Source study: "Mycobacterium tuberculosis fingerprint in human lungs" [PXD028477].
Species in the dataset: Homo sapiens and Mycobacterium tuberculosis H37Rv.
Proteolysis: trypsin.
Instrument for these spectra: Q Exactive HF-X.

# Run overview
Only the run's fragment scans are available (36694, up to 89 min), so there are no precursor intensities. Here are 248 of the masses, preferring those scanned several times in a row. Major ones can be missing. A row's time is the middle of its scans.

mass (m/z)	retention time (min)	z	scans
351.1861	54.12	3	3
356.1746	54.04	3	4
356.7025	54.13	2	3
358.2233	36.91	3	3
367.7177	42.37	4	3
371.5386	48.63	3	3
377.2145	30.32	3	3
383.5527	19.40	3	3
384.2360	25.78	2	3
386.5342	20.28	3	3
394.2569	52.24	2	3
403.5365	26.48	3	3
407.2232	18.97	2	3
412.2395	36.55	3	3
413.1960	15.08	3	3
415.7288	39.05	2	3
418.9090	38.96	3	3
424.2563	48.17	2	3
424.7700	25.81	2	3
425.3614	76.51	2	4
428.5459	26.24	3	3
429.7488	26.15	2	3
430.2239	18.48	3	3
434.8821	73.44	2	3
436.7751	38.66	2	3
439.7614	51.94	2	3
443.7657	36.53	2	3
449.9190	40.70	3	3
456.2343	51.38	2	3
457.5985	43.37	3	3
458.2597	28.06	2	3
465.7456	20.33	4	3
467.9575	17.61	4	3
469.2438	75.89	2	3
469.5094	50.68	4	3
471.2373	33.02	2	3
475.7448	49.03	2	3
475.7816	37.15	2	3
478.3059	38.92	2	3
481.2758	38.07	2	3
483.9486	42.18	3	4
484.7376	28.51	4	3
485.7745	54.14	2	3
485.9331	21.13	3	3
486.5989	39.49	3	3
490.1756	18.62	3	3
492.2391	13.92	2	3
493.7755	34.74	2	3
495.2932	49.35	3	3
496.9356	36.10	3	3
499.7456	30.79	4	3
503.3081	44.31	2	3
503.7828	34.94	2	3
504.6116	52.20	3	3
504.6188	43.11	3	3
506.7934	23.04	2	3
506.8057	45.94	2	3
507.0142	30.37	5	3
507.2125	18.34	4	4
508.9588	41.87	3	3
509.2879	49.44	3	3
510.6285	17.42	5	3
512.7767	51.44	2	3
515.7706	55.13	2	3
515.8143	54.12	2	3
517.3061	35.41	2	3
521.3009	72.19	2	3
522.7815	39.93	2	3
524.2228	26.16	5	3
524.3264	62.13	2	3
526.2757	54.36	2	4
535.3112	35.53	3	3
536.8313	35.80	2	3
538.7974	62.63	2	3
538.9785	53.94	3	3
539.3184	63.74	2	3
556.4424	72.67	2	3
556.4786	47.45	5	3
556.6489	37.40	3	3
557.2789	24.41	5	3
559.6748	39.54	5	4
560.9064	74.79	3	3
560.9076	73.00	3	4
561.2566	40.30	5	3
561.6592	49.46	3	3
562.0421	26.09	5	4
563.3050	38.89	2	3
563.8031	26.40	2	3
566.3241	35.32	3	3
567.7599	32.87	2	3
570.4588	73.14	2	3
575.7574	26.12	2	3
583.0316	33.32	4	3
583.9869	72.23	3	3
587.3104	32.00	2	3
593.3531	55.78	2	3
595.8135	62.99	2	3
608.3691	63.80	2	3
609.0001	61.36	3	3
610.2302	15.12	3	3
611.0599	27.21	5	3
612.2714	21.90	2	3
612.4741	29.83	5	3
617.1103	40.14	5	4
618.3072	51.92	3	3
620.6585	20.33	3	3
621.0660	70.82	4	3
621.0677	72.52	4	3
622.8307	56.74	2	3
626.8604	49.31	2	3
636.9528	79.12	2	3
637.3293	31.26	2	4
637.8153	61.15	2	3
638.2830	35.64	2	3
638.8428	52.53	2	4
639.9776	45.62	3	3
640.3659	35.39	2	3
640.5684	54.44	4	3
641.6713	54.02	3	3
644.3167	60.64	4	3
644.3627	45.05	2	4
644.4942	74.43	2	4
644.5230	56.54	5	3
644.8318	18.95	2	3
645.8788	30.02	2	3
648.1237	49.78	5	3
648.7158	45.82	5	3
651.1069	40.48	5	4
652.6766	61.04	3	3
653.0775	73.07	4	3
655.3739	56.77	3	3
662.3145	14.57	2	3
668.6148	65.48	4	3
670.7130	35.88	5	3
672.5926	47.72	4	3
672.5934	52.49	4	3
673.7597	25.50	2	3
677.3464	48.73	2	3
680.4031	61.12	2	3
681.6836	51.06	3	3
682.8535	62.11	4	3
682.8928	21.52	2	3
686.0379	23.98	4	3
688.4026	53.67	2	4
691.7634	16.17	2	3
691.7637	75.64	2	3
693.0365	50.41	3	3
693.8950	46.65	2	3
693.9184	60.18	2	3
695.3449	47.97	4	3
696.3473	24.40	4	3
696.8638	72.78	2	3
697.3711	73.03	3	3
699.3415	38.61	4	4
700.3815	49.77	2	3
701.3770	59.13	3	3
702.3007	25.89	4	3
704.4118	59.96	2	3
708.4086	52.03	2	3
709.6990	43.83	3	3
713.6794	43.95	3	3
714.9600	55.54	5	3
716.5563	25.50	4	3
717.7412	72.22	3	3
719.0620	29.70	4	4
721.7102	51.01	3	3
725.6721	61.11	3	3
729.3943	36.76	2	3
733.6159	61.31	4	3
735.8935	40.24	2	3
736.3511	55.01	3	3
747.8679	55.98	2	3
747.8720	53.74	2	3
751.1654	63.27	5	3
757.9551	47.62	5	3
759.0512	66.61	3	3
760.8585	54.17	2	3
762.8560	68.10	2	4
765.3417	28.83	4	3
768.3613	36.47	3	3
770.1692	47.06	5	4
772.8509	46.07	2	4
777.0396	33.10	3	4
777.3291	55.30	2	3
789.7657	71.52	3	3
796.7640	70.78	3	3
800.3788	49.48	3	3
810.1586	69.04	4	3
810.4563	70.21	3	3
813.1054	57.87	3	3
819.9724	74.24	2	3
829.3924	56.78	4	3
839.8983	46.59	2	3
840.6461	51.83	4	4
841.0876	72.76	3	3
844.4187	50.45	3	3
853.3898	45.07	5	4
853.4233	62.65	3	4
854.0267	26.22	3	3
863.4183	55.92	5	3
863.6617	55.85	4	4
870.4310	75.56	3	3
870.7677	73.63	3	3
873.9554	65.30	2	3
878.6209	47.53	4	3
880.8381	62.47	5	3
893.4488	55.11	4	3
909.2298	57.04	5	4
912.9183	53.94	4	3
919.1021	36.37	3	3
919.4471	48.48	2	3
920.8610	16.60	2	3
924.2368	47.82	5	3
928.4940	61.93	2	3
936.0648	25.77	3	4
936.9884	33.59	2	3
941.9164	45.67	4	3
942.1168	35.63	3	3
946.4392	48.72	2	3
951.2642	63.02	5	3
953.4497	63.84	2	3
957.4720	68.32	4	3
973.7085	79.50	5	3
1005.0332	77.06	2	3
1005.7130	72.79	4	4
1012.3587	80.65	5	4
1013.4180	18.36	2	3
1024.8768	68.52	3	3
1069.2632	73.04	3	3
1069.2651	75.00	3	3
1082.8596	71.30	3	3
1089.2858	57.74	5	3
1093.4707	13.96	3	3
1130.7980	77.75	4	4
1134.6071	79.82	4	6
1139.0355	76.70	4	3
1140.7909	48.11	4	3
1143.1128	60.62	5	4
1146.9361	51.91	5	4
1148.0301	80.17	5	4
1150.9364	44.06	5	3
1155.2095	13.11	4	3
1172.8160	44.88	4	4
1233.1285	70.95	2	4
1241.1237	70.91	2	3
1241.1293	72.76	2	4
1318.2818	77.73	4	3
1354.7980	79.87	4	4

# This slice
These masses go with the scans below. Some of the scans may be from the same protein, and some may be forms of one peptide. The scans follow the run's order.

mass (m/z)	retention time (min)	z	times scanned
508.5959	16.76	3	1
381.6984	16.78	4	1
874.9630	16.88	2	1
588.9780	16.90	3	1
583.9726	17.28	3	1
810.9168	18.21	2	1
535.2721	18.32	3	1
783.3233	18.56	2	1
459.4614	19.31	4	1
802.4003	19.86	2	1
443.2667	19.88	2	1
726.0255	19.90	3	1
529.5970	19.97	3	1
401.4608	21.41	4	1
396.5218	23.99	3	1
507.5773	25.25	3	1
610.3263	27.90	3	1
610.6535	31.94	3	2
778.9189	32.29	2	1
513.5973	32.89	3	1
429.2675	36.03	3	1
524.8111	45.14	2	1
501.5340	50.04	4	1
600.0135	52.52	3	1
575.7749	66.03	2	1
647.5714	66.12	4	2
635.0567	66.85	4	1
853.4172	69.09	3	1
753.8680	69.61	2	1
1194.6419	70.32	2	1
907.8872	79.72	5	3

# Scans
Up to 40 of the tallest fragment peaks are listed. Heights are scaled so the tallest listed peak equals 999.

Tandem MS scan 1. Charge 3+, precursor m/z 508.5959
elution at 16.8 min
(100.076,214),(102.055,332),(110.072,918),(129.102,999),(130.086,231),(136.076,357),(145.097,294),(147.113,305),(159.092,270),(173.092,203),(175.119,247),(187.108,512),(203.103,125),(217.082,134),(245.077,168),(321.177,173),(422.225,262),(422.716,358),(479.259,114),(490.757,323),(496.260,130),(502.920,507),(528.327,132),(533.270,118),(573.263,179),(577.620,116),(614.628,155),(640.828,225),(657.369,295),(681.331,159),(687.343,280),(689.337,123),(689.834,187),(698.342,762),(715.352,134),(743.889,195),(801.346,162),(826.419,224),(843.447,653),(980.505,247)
Best match: KDNSVHWERPQK, 0.99
From: Alpha-2-macroglobulin (A2M, P01023)
Matched peaks:
  147.113 y1
  528.327 y4
  657.369 y5
  843.447 y6
  422.225 y6²⁺
  980.505 y7
  490.757 y7²⁺
  640.828 y10²⁺
  698.342 y11²⁺
  681.331 b6
  689.337 b11²⁺
  129.102 y1-H2O
  130.086 y1-NH3
  826.419 y6-NH3
  689.834 y11-NH3²⁺
  502.920 precursor-NH3³⁺
  187.108 int(SV)
  102.055 imm(E)
  110.072 imm(H)
  159.092 imm(W)

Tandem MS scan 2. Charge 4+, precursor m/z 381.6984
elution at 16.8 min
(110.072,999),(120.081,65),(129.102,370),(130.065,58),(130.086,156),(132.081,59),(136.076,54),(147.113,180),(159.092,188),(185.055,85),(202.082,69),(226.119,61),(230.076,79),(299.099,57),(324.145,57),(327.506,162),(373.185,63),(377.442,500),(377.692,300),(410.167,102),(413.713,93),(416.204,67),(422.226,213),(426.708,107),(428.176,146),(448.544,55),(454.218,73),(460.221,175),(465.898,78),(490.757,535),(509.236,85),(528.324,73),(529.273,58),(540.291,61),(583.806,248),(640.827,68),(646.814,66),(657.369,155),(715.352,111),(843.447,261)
Same neutral mass as scan 1, at another charge and at about the same time. Recurring here: scan 1's y1, y4, y5, y6, y6²⁺, y7²⁺ and y10²⁺.
Best match: KDNSVHWERPQK, 0.99
From: Alpha-2-macroglobulin (A2M, P01023)
Matched peaks:
  147.113 y1
  528.324 y4
  657.369 y5
  843.447 y6
  422.226 y6²⁺
  490.757 y7²⁺
  327.506 y7³⁺
  540.291 y8²⁺
  583.806 y9²⁺
  640.827 y10²⁺
  465.898 y11³⁺
  129.102 y1-H2O
  130.086 y1-NH3
  413.713 y6-NH3²⁺
  226.119 b2-H2O
  428.176 b4-NH3
  377.442 precursor-NH3⁴⁺
  202.082 int(NS)
  230.076 int(DN)
  324.145 int(HW)
  110.072 imm(H)
  159.092 imm(W)
  377.692 precursor-NH3⁴⁺+i

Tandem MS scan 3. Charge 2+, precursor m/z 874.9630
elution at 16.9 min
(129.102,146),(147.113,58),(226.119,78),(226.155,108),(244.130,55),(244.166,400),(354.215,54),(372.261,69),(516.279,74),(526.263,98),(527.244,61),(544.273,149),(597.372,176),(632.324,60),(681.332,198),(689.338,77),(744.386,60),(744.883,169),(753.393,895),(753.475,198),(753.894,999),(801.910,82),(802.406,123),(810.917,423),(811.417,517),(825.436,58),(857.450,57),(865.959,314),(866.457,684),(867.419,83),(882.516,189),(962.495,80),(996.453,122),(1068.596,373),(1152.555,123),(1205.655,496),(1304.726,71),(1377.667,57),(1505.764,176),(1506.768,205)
Compared with scan 1, the neutral mass is about 225.15 Da heavier. Recurring here: scan 1's b6, b11²⁺ and y1. Moved by the same mass, divided by the ion's charge: scan 1's y4 to 753.475 (y6 here), y5 to 882.516 (y7 here), y6 to 1068.596 (y8 here), y7 to 1205.655 (y9 here), y11²⁺ to 810.917 (y13²⁺ here).
Best match: KDNSVHWERPQKPK, 0.99
From: Alpha-2-macroglobulin (A2M, P01023)
Matched peaks:
  147.113 y1
  244.166 y2
  372.261 y3
  597.372 y5
  753.475 y6
  882.516 y7
  1068.596 y8
  1205.655 y9
  1304.726 y10
  810.917 y13²⁺
  244.130 b2
  544.273 b5
  681.332 b6
  867.419 b7
  996.453 b8
  1152.555 b9
  1377.667 b11
  689.338 b11²⁺
  1505.764 b12
  801.910 b13²⁺
  129.102 y1-H2O
  226.155 y2-H2O
  802.406 y13-NH3²⁺
  226.119 b2-H2O
  526.263 b5-H2O
  527.244 b5-NH3
  744.386 b12-H2O²⁺
  516.279 a5
  865.959 precursor-H2O²⁺
  866.457 precursor-NH3²⁺
  354.215 int(PQK)
  811.417 y13²⁺+i
  1506.768 b12+i

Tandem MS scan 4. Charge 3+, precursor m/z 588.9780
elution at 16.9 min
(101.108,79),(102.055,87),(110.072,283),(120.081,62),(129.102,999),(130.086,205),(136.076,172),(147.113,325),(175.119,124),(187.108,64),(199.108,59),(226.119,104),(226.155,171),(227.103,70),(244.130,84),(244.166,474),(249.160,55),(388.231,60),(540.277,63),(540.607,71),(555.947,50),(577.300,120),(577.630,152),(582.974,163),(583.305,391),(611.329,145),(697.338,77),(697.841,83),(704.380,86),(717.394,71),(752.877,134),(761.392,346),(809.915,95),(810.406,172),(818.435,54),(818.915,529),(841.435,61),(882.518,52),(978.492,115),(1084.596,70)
Compared with scan 3, the neutral mass is about 16.00 Da heavier. Recurring here: that scan's b2, y1, y2 and y7. Moved by the same mass, divided by the ion's charge: that scan's b11²⁺ to 697.338, b13²⁺ to 809.915, y8 to 1084.596, y13²⁺ to 818.915.
Best match: KDNSVHW(ox)ERPQKPK, 0.85
From: Alpha-2-macroglobulin (A2M, P01023)
Matched peaks:
  147.113 y1
  244.166 y2
  882.518 y7
  1084.596 y8
  611.329 y9²⁺
  704.380 y11²⁺
  818.915 y13²⁺
  244.130 b2
  697.338 b11²⁺
  809.915 b13²⁺
  129.102 y1-H2O
  130.086 y1-NH3
  226.155 y2-H2O
  810.406 y13-NH3²⁺
  226.119 b2-H2O
  227.103 b2-NH3
  752.877 b12-NH3²⁺
  101.108 a1
  582.974 precursor-H2O³⁺
  583.305 precursor-NH3³⁺
  187.108 int(SV)
  102.055 imm(E)
  110.072 imm(H)
  697.841 b11²⁺+i

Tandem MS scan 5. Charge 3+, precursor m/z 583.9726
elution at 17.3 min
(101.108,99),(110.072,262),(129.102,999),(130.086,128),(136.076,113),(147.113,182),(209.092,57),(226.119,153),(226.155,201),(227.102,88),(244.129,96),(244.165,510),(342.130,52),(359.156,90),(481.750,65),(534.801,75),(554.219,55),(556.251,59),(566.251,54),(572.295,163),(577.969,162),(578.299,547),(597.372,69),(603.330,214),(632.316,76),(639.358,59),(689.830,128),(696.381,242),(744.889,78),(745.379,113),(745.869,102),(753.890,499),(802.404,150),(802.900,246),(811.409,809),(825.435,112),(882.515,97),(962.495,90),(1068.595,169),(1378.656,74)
Compared with scan 3, this peptide measures about 0.98 Da heavier. The peaks in common include that scan's b2, y1, y2, y5, y7 and y8. Shifted by that mass, divided by the ion's charge: scan 3's b11 to 1378.656, b11²⁺ to 689.830, b13²⁺ to 802.404, y13²⁺ to 811.409.
Best match: KDN(deam)SVHWERPQKPK, 0.99
From: Alpha-2-macroglobulin (A2M, P01023)
Matched peaks:
  147.113 y1
  244.165 y2
  597.372 y5
  882.515 y7
  1068.595 y8
  534.801 y8²⁺
  603.330 y9²⁺
  696.381 y11²⁺
  811.409 y13²⁺
  244.129 b2
  359.156 b3
  1378.656 b11
  689.830 b11²⁺
  802.404 b13²⁺
  129.102 y1-H2O
  130.086 y1-NH3
  226.155 y2-H2O
  744.889 y12-H2O²⁺
  745.379 y12-NH3²⁺
  802.900 y13-NH3²⁺
  226.119 b2-H2O
  227.102 b2-NH3
  342.130 b3-NH3
  101.108 a1
  577.969 precursor-H2O³⁺
  578.299 precursor-NH3³⁺
  110.072 imm(H)

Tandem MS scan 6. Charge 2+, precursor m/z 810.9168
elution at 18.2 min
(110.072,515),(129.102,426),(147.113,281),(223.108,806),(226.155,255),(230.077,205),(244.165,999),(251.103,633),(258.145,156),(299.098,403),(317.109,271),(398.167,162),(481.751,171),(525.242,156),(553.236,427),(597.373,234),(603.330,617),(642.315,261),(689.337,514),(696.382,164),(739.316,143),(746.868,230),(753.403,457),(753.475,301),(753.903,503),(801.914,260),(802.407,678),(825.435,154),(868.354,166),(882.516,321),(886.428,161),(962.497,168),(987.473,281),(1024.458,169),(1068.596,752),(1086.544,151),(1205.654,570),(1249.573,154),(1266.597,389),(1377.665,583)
Against scan 3, this peptide measures about 128.09 Da lighter. The peaks in common include that scan's y1, y2, y5, y6, y7, y8 and y9. Shifted by that mass: scan 3's b6 to 553.236 (b5 here), b7 to 739.316 (b6 here), b8 to 868.354 (b7 here), b9 to 1024.458 (b8 here), b11 to 1249.573 (b10 here).
Best match: DNSVHWERPQKPK, 0.99
From: Alpha-2-macroglobulin (A2M, P01023)
Matched peaks:
  147.113 y1
  244.165 y2
  597.373 y5
  753.475 y6
  882.516 y7
  1068.596 y8
  1205.654 y9
  603.330 y9²⁺
  696.382 y11²⁺
  753.403 y12²⁺
  230.077 b2
  317.109 b3
  553.236 b5
  739.316 b6
  868.354 b7
  1024.458 b8
  1249.573 b10
  1377.665 b11
  689.337 b11²⁺
  129.102 y1-H2O
  226.155 y2-H2O
  299.098 b3-H2O
  398.167 b4-H2O
  525.242 a5
  801.914 precursor-H2O²⁺
  802.407 precursor-NH3²⁺
  110.072 imm(H)
  753.903 y12²⁺+i

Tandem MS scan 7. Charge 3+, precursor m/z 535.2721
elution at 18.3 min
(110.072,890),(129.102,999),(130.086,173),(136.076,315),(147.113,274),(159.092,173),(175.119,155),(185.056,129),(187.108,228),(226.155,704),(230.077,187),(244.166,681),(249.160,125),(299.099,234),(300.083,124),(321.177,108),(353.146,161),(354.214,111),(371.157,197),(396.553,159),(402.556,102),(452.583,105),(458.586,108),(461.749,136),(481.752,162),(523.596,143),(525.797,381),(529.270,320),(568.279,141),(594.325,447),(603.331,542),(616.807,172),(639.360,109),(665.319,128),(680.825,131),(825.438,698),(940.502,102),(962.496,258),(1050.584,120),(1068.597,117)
Best match: unassigned

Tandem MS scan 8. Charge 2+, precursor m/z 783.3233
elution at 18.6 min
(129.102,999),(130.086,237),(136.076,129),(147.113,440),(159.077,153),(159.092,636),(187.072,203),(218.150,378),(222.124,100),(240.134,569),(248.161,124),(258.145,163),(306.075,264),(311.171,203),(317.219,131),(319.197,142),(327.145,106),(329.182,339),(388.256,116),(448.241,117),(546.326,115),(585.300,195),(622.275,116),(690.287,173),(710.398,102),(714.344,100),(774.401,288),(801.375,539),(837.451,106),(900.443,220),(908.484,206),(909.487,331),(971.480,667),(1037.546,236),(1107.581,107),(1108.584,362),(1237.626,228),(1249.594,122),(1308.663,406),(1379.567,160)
Best match: WC(gsh)AVSEHEATK, 0.90
From: Serotransferrin (TF, P02787)
Matched peaks:
  147.113 y1
  248.161 y2
  319.197 y3
  448.241 y4
  585.300 y5
  714.344 y6
  801.375 y7
  900.443 y8
  971.480 y9
  1379.567 y10
  690.287 y10²⁺
  129.102 y1-H2O
  130.086 y1-NH3
  240.134 int(AVS-H2O)
  258.145 int(AVS)
  159.092 imm(W)

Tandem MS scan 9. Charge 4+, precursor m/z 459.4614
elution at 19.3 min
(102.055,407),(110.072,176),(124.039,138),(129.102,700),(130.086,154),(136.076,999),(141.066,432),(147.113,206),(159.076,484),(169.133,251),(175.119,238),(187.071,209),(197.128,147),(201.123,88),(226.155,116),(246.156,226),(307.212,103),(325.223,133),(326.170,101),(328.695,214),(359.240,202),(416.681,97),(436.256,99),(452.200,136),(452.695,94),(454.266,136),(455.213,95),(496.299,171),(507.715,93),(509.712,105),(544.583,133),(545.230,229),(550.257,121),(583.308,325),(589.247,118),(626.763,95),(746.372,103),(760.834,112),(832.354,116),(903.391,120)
Best match: KPVEEYANC(gsh)HLAR, 0.90
From: Serotransferrin (TF, P02787)
Matched peaks:
  175.119 y1
  246.156 y2
  359.240 y3
  496.299 y4
  452.695 y5²⁺
  509.712 y6²⁺
  545.230 y7²⁺
  626.763 y8²⁺
  226.155 b2
  325.223 b3
  454.266 b4
  583.308 b5
  746.372 b6
  307.212 b3-H2O
  436.256 b4-H2O
  169.133 int(PV-CO)
  197.128 int(PV)
  326.170 int(PVE)
  455.213 int(PVEE)
  102.055 imm(E)
  110.072 imm(H)
  136.076 imm(Y)

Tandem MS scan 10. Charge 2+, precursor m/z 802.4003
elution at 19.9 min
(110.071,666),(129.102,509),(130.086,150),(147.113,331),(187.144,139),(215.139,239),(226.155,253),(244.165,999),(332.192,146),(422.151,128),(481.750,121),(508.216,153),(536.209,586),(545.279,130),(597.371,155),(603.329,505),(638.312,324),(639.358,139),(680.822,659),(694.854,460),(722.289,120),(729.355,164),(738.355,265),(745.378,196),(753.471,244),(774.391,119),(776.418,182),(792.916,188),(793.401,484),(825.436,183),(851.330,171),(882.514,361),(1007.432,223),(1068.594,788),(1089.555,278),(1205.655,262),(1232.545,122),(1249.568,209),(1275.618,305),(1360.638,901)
Relative to scan 6, this peptide measures about 17.03 Da lighter. The peaks in common include that scan's y1, y2, y5, y6, y7, y8, y9 and y9²⁺. Shifted by that mass: scan 6's b5 to 536.209, b6 to 722.289, b7 to 851.330, b8 to 1007.432, b10 to 1232.545.
Best match: DN(-nh3)SVHWERPQKPK, 0.70
From: Alpha-2-macroglobulin (A2M, P01023), if the peptide is right
Matched peaks:
  147.113 y1
  244.165 y2
  597.371 y5
  753.471 y6
  882.514 y7
  1068.594 y8
  1205.655 y9
  603.329 y9²⁺
  536.209 b5
  722.289 b6
  851.330 b7
  1007.432 b8
  1232.545 b10
  1360.638 b11
  680.822 b11²⁺
  729.355 b12²⁺
  129.102 y1-H2O
  130.086 y1-NH3
  226.155 y2-H2O
  508.216 a5
  793.401 precursor-H2O²⁺
  110.071 imm(H)

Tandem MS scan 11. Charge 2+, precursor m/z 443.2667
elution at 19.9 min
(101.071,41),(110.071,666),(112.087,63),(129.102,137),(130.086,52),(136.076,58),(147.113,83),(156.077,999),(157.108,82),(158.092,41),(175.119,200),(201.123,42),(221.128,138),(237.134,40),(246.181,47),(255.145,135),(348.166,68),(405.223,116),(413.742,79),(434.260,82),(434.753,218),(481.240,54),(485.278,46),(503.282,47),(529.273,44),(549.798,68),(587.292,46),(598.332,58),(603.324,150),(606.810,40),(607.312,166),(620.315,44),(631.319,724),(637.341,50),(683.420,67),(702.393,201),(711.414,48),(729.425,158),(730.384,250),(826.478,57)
Best match: RPGSISIR, 0.85; RELQALR, 0.05
From: Uncharacterized protein (ERS007657_02831, A0A0T9BXL5, Mycobacterium tuberculosis)
Matched peaks for the first candidate:
  175.119 y1
  729.425 y7
  598.332 b6
  711.414 b7
  157.108 y1-H2O
  158.092 y1-NH3
  237.134 b2-NH3
  683.420 a7
  434.260 precursor-H2O²⁺
  434.753 precursor-NH3²⁺
  112.087 imm(R-NH3)

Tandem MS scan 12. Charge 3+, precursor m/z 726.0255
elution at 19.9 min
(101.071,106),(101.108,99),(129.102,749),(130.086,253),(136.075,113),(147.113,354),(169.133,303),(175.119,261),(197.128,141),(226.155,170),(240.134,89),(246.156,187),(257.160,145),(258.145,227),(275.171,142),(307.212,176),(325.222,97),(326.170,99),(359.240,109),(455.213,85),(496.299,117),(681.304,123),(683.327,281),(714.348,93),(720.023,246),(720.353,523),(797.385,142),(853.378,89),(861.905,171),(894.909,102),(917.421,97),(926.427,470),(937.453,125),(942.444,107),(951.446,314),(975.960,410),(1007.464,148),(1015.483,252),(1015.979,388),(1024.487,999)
Compared with scan 9, the neutral mass is about 341.24 Da heavier. Shared peaks include scan 9's b2 and b3. Shifted by that mass, divided by the ion's charge: that scan's y8²⁺ to 797.385 (y14²⁺ here).
Best match: KPVEEYANC(cam)HLARAPNHAV, 0.90
From: Serotransferrin (TF, P02787)
Matched peaks:
  797.385 y14²⁺
  861.905 y15²⁺
  926.427 y16²⁺
  975.960 y17²⁺
  1024.487 y18²⁺
  683.327 y18³⁺
  226.155 b2
  325.222 b3
  1015.483 y18-H2O²⁺
  1015.979 y18-NH3²⁺
  307.212 b3-H2O
  101.108 a1
  720.023 precursor-H2O³⁺
  720.353 precursor-NH3³⁺
  169.133 int(PV-CO)
  197.128 int(PV)
  326.170 int(PVE)
  455.213 int(PVEE)
  136.075 imm(Y)

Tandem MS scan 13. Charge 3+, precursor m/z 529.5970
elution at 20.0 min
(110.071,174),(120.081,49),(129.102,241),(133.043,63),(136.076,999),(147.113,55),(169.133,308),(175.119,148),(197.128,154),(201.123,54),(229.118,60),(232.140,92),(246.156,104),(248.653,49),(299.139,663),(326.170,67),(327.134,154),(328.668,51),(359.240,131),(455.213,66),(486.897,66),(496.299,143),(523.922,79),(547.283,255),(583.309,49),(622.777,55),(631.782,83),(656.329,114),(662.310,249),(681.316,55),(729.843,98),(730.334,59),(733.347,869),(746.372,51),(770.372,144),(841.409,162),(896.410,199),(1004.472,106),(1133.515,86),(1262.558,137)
Relative to scan 9, this peptide measures about 248.05 Da lighter. The peaks in common include that scan's b5, b6, y1, y2, y3 and y4. Shifted by that mass, divided by the ion's charge: that scan's y5²⁺ to 328.668.
Best match: KPVEEYANC(cam)HLAR, 0.99
From: Serotransferrin (TF, P02787)
Matched peaks:
  175.119 y1
  246.156 y2
  359.240 y3
  496.299 y4
  248.653 y4²⁺
  656.329 y5
  328.668 y5²⁺
  770.372 y6
  841.409 y7
  1004.472 y8
  1133.515 y9
  1262.558 y10
  631.782 y10²⁺
  681.316 y11²⁺
  729.843 y12²⁺
  486.897 y12³⁺
  583.309 b5
  746.372 b6
  622.777 y10-H2O²⁺
  662.310 b11-H2O²⁺
  523.922 precursor-NH3³⁺
  169.133 int(PV-CO)
  197.128 int(PV)
  201.123 int(VE-CO)
  229.118 int(VE)
  326.170 int(PVE)
  455.213 int(PVEE)
  110.071 imm(H)
  133.043 imm(C(cam))
  136.076 imm(Y)

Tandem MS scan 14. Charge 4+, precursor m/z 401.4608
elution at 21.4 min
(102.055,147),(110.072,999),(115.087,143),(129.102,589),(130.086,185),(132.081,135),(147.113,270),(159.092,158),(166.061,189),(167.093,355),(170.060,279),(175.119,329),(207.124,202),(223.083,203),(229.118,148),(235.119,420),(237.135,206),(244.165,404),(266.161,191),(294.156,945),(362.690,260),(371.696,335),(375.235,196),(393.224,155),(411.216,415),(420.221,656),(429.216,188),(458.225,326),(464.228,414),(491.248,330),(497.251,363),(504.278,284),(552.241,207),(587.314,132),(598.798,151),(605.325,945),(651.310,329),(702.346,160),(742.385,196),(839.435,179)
Best match: LVH(cam)VEEPHTETVR, 0.80
From: Alpha-2-macroglobulin (A2M, P01023), if the peptide is right
Matched peaks:
  175.119 y1
  375.235 y3
  504.278 y4
  605.325 y5
  742.385 y6
  371.696 y6²⁺
  839.435 y7
  420.221 y7²⁺
  598.798 y10²⁺
  464.228 y11³⁺
  497.251 y12³⁺
  587.314 y5-H2O
  362.690 y6-H2O²⁺
  411.216 y7-H2O²⁺
  207.124 int(PH-CO)
  229.118 int(VE)
  235.119 int(PH)
  266.161 int(VH(cam)-CO)
  294.156 int(VH(cam))
  393.224 int(VH(cam)V)
  552.241 int(H(cam)VEE)
  102.055 imm(E)
  110.072 imm(H)

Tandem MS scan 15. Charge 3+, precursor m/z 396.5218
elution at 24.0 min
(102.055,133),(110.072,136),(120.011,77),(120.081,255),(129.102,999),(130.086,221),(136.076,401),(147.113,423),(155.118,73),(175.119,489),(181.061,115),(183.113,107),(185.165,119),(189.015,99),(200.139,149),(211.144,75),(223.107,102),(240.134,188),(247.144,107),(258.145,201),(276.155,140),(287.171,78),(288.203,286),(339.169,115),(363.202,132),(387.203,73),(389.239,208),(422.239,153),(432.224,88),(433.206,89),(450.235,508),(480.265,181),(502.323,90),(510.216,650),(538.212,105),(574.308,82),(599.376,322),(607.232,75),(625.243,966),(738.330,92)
Best match: KASYLDC(cys)IR, 0.90
From: Serotransferrin (TF, P02787)
Matched peaks:
  175.119 y1
  288.203 y2
  510.216 y3
  625.243 y4
  738.330 y5
  200.139 b2
  287.171 b3
  450.235 b4
  607.232 y4-H2O
  183.113 b2-NH3
  432.224 b4-H2O
  433.206 b4-NH3
  422.239 a4
  136.076 imm(Y)

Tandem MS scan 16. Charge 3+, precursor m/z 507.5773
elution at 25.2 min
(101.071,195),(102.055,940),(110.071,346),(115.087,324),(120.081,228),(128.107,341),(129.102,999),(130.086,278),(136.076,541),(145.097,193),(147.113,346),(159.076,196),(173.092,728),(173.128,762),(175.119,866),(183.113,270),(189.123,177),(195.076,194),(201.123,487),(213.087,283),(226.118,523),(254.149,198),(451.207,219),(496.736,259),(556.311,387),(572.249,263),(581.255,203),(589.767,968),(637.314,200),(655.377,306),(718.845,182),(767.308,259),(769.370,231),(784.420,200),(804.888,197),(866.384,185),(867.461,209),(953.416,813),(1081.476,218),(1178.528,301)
Best match: VTAAPQSVC(gsh)ALR, 0.85
From: Alpha-2-macroglobulin (A2M, P01023)
Matched peaks:
  175.119 y1
  866.384 y5
  953.416 y6
  1081.476 y7
  1178.528 y8
  589.767 y8²⁺
  201.123 b2
  581.255 y8-NH3²⁺
  183.113 b2-H2O
  254.149 b3-H2O
  173.128 a2
  101.071 imm(Q)

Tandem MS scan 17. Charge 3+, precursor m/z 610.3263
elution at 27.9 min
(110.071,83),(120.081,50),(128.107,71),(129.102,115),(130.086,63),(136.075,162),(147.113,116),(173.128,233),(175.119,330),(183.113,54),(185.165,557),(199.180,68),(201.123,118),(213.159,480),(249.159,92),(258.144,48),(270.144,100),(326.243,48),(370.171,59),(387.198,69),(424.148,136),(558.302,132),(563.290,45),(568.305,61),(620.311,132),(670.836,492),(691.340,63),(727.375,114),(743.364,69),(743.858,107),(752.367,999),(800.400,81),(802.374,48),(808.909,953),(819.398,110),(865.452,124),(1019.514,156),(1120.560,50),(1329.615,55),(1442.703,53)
Best match: LLIYSNNQRPSGVPDR, 0.90; VLLYHREQEQSNKGK, 0.05
From: Immunoglobulin lambda variable 1-47 (IGLV1-47, P01700) (or a close relative)
Matched peaks for the first candidate:
  175.119 y1
  387.198 y3
  727.375 y7
  563.290 y10²⁺
  620.311 y11²⁺
  370.171 y3-NH3
  199.180 a2
  136.075 imm(Y)

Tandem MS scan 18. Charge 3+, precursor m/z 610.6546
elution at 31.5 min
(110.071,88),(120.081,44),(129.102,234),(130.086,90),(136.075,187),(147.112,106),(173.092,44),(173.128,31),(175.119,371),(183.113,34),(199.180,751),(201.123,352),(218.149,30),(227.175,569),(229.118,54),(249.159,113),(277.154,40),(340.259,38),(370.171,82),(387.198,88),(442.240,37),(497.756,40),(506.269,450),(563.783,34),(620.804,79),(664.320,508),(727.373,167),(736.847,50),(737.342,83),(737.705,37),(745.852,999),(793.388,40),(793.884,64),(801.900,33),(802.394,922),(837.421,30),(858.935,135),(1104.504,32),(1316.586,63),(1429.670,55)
Against scan 17, this peptide measures about 0.98 Da heavier. The peaks in common include that scan's y1, y3 and y7. Shifted by that mass, divided by the ion's charge: scan 17's y10²⁺ to 563.783, y11²⁺ to 620.804.
Best match: LLIYSNN(deam)QRPSGVPDR, 0.98
From: Immunoglobulin lambda variable 1-47 (IGLV1-47, P01700) (or a close relative)
Matched peaks:
  175.119 y1
  387.198 y3
  727.373 y7
  442.240 y8²⁺
  506.269 y9²⁺
  563.783 y10²⁺
  620.804 y11²⁺
  664.320 y12²⁺
  745.852 y13²⁺
  802.394 y14²⁺
  858.935 y15²⁺
  227.175 b2
  340.259 b3
  370.171 y3-NH3
  497.756 y9-NH3²⁺
  736.847 y13-H2O²⁺
  737.342 y13-NH3²⁺
  793.388 y14-H2O²⁺
  793.884 y14-NH3²⁺
  199.180 a2
  249.159 int(IY-CO)
  277.154 int(IY)
  136.075 imm(Y)

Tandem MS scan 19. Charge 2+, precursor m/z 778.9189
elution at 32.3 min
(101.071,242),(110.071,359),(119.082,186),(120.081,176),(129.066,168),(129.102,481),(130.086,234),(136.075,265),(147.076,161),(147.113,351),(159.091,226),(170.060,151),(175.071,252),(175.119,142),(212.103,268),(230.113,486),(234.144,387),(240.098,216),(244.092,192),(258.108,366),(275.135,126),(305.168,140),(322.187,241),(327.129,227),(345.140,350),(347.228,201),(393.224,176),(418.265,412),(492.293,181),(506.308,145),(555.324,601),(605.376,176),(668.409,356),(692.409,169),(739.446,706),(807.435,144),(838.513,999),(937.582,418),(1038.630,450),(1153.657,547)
Best match: SSTQDTVVALHALSK, 0.99
From: Alpha-2-macroglobulin (A2M, P01023)
Matched peaks:
  147.113 y1
  234.144 y2
  347.228 y3
  418.265 y4
  555.324 y5
  668.409 y6
  739.446 y7
  838.513 y8
  937.582 y9
  1038.630 y10
  1153.657 y11
  175.071 b2
  129.102 y1-H2O
  130.086 y1-NH3
  258.108 b3-H2O
  147.076 a2
  212.103 int(TQ-H2O)
  230.113 int(TQ)
  244.092 int(QD)
  322.187 int(ALH)
  327.129 int(TQD-H2O)
  345.140 int(TQD)
  393.224 int(ALHA)
  101.071 imm(Q)
  110.071 imm(H)

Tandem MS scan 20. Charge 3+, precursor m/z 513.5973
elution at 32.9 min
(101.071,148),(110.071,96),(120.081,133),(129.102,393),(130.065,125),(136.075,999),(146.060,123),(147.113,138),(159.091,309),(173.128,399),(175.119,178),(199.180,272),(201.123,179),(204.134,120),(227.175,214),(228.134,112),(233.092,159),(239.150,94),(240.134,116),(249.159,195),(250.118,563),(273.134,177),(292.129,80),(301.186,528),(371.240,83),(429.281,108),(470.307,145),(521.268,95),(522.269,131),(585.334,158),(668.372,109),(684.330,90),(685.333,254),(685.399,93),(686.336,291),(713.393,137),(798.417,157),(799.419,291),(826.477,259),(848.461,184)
Best match: NYLNWYQQKPGK, 0.98
From: Immunoglobulin kappa variable 1-33 (IGKV1-33, P01594)
Matched peaks:
  147.113 y1
  204.134 y2
  301.186 y3
  429.281 y4
  685.399 y6
  848.461 y7
  129.102 y1-H2O
  668.372 y6-NH3
  250.118 a2
  101.071 imm(Q)
  136.075 imm(Y)
  159.091 imm(W)

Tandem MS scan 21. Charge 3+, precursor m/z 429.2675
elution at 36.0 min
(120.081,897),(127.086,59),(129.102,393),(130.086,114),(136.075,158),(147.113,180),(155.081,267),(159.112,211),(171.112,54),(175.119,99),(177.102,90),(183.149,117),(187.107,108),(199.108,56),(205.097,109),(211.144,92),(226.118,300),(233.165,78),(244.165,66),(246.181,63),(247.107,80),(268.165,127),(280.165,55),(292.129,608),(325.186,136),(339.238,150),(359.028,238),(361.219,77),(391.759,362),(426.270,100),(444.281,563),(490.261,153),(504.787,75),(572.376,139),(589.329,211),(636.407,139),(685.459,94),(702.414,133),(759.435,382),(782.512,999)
Best match: VSGFIPLKPTVK, 0.99
From: Alpha-2-macroglobulin (A2M, P01023) (or a close relative)
Matched peaks:
  147.113 y1
  246.181 y2
  444.281 y4
  572.376 y5
  685.459 y6
  782.512 y7
  391.759 y7²⁺
  187.107 b2
  129.102 y1-H2O
  130.086 y1-NH3
  426.270 y4-H2O
  226.118 b3-H2O
  159.112 a2
  171.112 int(PT-CO)
  177.102 int(GF-CO)
  183.149 int(IP-CO)
  199.108 int(PT)
  205.097 int(GF)
  211.144 int(IP)
  292.129 int(SGF)
  339.238 int(PLK)
  636.407 int(PLKPTV)
  120.081 imm(F)

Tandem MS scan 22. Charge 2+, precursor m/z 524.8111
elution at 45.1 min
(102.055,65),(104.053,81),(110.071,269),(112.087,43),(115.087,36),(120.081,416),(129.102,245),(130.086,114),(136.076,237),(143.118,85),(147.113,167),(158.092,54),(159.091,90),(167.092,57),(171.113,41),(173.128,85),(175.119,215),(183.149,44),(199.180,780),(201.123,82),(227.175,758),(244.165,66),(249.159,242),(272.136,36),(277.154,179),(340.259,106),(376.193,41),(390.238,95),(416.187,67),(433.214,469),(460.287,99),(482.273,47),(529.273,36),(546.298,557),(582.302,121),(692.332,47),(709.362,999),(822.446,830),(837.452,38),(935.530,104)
Best match: LLIYLGSNR, 0.99
From: Immunoglobulin kappa variable 2D-28 (IGKV2D-28, P01615)
Matched peaks:
  175.119 y1
  376.193 y3
  433.214 y4
  546.298 y5
  709.362 y6
  822.446 y7
  935.530 y8
  227.175 b2
  340.259 b3
  158.092 y1-NH3
  272.136 y2-NH3
  416.187 y4-NH3
  529.273 y5-NH3
  692.332 y6-NH3
  199.180 a2
  143.118 int(LG-CO)
  171.113 int(LG)
  249.159 int(IY-CO)
  277.154 int(IY)
  390.238 int(LIY)
  112.087 imm(R-NH3)
  136.076 imm(Y)

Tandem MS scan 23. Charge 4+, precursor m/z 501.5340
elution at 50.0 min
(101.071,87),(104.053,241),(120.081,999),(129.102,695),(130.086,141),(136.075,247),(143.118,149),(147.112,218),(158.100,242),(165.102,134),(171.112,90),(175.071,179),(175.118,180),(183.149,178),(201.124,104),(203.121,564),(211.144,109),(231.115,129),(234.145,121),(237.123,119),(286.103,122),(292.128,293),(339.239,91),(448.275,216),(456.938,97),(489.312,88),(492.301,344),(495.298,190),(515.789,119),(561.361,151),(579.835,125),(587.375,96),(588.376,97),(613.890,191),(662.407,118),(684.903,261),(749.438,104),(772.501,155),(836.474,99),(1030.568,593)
Best match: MVSGFIPLKPTVK(cam)MLER, 0.30
From: Alpha-2-macroglobulin (A2M, P01023) (or a close relative), if the peptide is right
Matched peaks:
  175.118 y1
  1030.568 y8
  515.789 y8²⁺
  579.835 y9²⁺
  684.903 y11²⁺
  456.938 y11³⁺
  231.115 b2
  203.121 a2
  292.128 int(SGF)
  339.239 int(PLK)
  104.053 imm(M)
  120.081 imm(F)

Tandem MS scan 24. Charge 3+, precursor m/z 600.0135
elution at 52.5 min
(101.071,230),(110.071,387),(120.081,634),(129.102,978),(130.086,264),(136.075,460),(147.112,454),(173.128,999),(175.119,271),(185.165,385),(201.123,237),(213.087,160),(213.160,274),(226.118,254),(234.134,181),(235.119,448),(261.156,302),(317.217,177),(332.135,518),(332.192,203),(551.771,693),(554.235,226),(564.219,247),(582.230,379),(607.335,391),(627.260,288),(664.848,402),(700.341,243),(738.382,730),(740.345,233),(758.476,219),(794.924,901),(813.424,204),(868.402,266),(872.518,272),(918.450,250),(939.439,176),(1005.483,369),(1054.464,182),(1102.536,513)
Best match: TVQAHYILNGGTLLGLK, 0.90
From: Alpha-2-macroglobulin (A2M, P01023)
Matched peaks:
  147.112 y1
  317.217 y3
  758.476 y8
  872.518 y9
  201.123 b2
  700.341 b6
  813.424 b7
  129.102 y1-H2O
  130.086 y1-NH3
  173.128 a2
  101.071 imm(Q)
  110.071 imm(H)
  136.075 imm(Y)

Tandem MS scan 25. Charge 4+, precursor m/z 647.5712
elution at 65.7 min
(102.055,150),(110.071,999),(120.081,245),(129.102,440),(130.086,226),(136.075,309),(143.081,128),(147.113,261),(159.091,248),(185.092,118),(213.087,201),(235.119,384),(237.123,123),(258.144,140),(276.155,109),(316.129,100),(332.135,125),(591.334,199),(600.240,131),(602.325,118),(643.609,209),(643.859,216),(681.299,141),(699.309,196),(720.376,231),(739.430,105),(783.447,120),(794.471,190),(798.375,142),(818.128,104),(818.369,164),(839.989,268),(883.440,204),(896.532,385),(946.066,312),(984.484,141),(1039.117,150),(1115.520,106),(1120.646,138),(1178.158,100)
Best match: SMGGKEDLIWELLNQAQEH(cam)FGK, 0.35; SMGGKEDLIWELLNQAQE(cam)HFGK, 0.05
From: Serotransferrin (TF, P02787), if the peptide is right
Matched peaks for the first candidate:
  147.113 y1
  1115.520 y9
  818.369 b8
  129.102 y1-H2O
  130.086 y1-NH3
  102.055 imm(E)
  110.071 imm(H)
  120.081 imm(F)
  159.091 imm(W)

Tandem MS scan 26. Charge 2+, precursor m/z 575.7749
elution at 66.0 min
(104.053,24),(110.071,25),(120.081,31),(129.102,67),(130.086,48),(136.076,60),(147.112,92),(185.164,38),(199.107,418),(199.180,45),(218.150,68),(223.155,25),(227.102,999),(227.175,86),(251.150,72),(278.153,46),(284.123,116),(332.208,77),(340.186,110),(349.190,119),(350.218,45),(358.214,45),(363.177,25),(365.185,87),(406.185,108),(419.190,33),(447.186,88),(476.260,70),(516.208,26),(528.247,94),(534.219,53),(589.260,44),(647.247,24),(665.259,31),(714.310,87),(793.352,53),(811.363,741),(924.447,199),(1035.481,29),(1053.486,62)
Best match: PELPGEYSMK, 0.99
From: Alpha-2-macroglobulin (A2M, P01023)
Matched peaks:
  147.112 y1
  278.153 y2
  365.185 y3
  528.247 y4
  714.310 y6
  811.363 y7
  406.185 y7²⁺
  924.447 y8
  1053.486 y9
  227.102 b2
  340.186 b3
  129.102 y1-H2O
  130.086 y1-NH3
  793.352 y7-H2O
  1035.481 y9-H2O
  199.107 a2
  284.123 int(PGE)
  447.186 int(PGEY)
  534.219 int(PGEYS)
  665.259 int(PGEYSM)
  104.053 imm(M)
  136.076 imm(Y)

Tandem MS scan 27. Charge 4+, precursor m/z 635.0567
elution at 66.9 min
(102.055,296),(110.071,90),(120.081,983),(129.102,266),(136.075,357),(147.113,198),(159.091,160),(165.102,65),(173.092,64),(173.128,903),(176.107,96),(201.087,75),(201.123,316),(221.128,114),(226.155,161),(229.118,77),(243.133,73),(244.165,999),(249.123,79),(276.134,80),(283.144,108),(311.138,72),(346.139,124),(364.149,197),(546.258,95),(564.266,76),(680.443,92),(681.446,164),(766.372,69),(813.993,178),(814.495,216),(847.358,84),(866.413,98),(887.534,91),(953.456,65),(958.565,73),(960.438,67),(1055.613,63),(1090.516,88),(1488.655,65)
Best match: SLFTDLEAENDVLHC(cys)VAFAVPK, 0.35
From: Alpha-2-macroglobulin (A2M, P01023), if the peptide is right
Matched peaks:
  147.113 y1
  244.165 y2
  953.456 y8
  1090.516 y9
  766.372 y13²⁺
  866.413 y15²⁺
  201.123 b2
  564.266 b5
  129.102 y1-H2O
  226.155 y2-H2O
  546.258 b5-H2O
  173.128 a2
  173.092 int(EA-CO)
  201.087 int(EA)
  221.128 int(FT-CO)
  229.118 int(DL)
  243.133 int(LE)
  249.123 int(FT)
  346.139 int(FTD-H2O)
  364.149 int(FTD)
  102.055 imm(E)
  110.071 imm(H)
  120.081 imm(F)

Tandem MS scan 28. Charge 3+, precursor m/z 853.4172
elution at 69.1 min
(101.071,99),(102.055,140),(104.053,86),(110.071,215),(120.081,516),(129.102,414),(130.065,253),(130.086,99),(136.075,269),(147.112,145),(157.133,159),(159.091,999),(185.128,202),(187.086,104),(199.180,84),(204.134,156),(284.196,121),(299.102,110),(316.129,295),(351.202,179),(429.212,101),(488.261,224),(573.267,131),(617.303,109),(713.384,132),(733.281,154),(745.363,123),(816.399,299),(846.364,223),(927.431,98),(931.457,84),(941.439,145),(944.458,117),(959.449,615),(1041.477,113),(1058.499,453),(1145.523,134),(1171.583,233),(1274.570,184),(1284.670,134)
Best match: (fo)-SMGGKEDLIWELLNQAQEHFGK, 0.60; S(fo)MGGKEDLIWELLNQAQEHFGK, 0.20
From: Serotransferrin (TF, P02787), if the peptide is right
Matched peaks for the first candidate:
  147.112 y1
  204.134 y2
  351.202 y3
  488.261 y4
  617.303 y5
  745.363 y6
  816.399 y7
  944.458 y8
  1058.499 y9
  1171.583 y10
  1284.670 y11
  733.281 b7
  846.364 b8
  959.449 b9
  1145.523 b10
  573.267 b10²⁺
  1274.570 b11
  129.102 y1-H2O
  130.086 y1-NH3
  927.431 y8-NH3
  1041.477 y9-NH3
  941.439 b9-H2O
  931.457 a9
  316.129 int(WE)
  429.212 int(IWE)
  101.071 imm(Q)
  102.055 imm(E)
  104.053 imm(M)
  110.071 imm(H)
  120.081 imm(F)
  159.091 imm(W)

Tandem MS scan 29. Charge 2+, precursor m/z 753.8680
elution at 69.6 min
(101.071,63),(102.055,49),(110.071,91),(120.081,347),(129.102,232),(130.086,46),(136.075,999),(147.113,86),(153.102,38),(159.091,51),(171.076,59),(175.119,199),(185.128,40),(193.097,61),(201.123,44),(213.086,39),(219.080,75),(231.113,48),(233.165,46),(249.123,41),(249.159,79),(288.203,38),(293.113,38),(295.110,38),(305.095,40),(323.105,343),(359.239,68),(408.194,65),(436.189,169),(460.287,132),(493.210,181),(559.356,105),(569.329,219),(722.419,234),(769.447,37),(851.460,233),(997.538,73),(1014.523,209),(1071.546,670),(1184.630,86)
Best match: (fo)-MYLGYEYVTAIR, 0.85
From: Serotransferrin (TF, P02787)
Matched peaks:
  175.119 y1
  288.203 y2
  359.239 y3
  460.287 y4
  559.356 y5
  722.419 y6
  851.460 y7
  1014.523 y8
  1071.546 y9
  1184.630 y10
  323.105 b2
  436.189 b3
  493.210 b4
  305.095 b2-H2O
  295.110 a2
  408.194 a3
  185.128 int(AI)
  201.123 int(VT)
  293.113 int(YE)
  102.055 imm(E)
  136.075 imm(Y)

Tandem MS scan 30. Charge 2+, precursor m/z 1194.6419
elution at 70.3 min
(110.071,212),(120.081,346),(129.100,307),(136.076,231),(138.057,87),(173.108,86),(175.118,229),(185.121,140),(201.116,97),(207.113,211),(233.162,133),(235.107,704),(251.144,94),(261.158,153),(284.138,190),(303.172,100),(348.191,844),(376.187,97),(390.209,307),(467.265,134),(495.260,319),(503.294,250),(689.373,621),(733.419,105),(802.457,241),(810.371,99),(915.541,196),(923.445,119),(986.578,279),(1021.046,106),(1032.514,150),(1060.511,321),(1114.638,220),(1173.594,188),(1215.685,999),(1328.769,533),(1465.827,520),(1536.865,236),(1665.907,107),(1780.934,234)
Best match: AYIFIDEAHITQALIWLSQR, 0.99
From: Alpha-2-macroglobulin (A2M, P01023)
Matched peaks:
  175.118 y1
  390.209 y3
  503.294 y4
  689.373 y5
  802.457 y6
  915.541 y7
  986.578 y8
  1114.638 y9
  1215.685 y10
  1328.769 y11
  1465.827 y12
  733.419 y12²⁺
  1536.865 y13
  1665.907 y14
  1780.934 y15
  1021.046 y17²⁺
  235.107 b2
  348.191 b3
  495.260 b4
  923.445 b8
  1060.511 b9
  1173.594 b10
  207.113 a2
  467.265 a4
  1032.514 a9
  261.158 int(IF)
  376.187 int(FID)
  110.071 imm(H)
  120.081 imm(F)
  136.076 imm(Y)

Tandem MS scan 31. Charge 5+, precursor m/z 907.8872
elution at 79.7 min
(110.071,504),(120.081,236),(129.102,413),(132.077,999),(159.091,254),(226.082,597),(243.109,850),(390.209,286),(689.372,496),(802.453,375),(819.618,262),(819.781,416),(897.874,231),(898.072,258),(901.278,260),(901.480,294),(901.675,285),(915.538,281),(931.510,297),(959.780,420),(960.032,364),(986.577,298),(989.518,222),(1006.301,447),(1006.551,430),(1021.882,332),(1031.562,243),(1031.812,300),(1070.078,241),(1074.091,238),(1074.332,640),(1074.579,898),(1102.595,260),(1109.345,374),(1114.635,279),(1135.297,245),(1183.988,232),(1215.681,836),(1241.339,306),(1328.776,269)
Relative to scan 30, this peptide measures about 2147.13 Da heavier. Recurring here: scan 30's y3, y5, y6, y7, y8, y9, y10 and y11.
Best match: NQGNTWLTAFVLKTFAQARAYIFIDEAHITQALIWLSQR, 0.90
From: Alpha-2-macroglobulin (A2M, P01023)
Matched peaks:
  390.209 y3
  689.372 y5
  802.453 y6
  915.538 y7
  986.577 y8
  1114.635 y9
  1215.681 y10
  1328.776 y11
  1183.988 y30³⁺
  1241.339 y32³⁺
  243.109 b2
  1074.579 b19²⁺
  226.082 b2-NH3
  110.071 imm(H)
  120.081 imm(F)
  159.091 imm(W)

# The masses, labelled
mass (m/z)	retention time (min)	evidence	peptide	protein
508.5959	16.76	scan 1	KDNSVHWERPQK	A2M
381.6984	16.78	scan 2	KDNSVHWERPQK	A2M
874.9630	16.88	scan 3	KDNSVHWERPQKPK	A2M
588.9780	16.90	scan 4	KDNSVHW(ox)ERPQKPK	A2M
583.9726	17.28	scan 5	KDN(deam)SVHWERPQKPK	A2M
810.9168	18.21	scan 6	DNSVHWERPQKPK	A2M
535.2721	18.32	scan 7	unknown	-
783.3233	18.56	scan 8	WC(gsh)AVSEHEATK	TF
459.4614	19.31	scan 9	KPVEEYANC(gsh)HLAR	TF
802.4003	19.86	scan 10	DN(-nh3)SVHWERPQKPK (uncertain)	A2M, if the peptide is right
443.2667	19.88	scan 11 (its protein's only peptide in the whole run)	RPGSISIR	Uncharacterized protein (A0A0T9BXL5) (rests on one peptide)
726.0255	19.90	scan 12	KPVEEYANC(cam)HLARAPNHAV	TF
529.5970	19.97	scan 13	KPVEEYANC(cam)HLAR	TF
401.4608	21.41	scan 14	LVH(cam)VEEPHTETVR (uncertain)	A2M, if the peptide is right
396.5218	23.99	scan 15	KASYLDC(cys)IR	TF
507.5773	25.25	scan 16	VTAAPQSVC(gsh)ALR	A2M
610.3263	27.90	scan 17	LLIYSNNQRPSGVPDR	IGLV1-47 (or a close relative)
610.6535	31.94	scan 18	LLIYSNN(deam)QRPSGVPDR	IGLV1-47 (or a close relative)
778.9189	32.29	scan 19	SSTQDTVVALHALSK	A2M
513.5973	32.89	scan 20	NYLNWYQQKPGK	IGKV1-33
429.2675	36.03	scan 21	VSGFIPLKPTVK	A2M (or a close relative)
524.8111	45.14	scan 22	LLIYLGSNR	IGKV2D-28
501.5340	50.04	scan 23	MVSGFIPLKPTVK(cam)MLER (only a guess)	A2M (or a close relative), if the peptide is right
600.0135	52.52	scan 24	TVQAHYILNGGTLLGLK	A2M
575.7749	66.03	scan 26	PELPGEYSMK	A2M
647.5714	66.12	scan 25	SMGGKEDLIWELLNQAQEH(cam)FGK (only a guess)	TF, if the peptide is right
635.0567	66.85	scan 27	SLFTDLEAENDVLHC(cys)VAFAVPK (only a guess)	A2M, if the peptide is right
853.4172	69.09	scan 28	(fo)-SMGGKEDLIWELLNQAQEHFGK (uncertain)	TF, if the peptide is right
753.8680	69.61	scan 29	(fo)-MYLGYEYVTAIR	TF
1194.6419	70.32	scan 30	AYIFIDEAHITQALIWLSQR	A2M
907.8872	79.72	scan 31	NQGNTWLTAFVLKTFAQARAYIFIDEAHITQALIWLSQR	A2M

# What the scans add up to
- Scans 1, 2, 3, 4, 5, 6, 16, 19, 21, 24, 26, 30 and 31: 10 peptides of Alpha-2-macroglobulin (A2M, P01023). These scans cover residues 475-491, 587-598, 1035-1073, 1177-1190, 1249-1263, 1306-1315 and 1386-1397 of its 1474 residues. 1 of the peptides could also come from a close relative. Scans 10, 14, 23 and 27 may belong here too.
- Scans 8, 9, 12, 13, 15 and 29: 5 peptides of Serotransferrin (TF, P02787). These scans cover residues 27-37, 61-69, 332-343 and 588-606 of its 698 residues. Scans 25 and 28 may belong here too.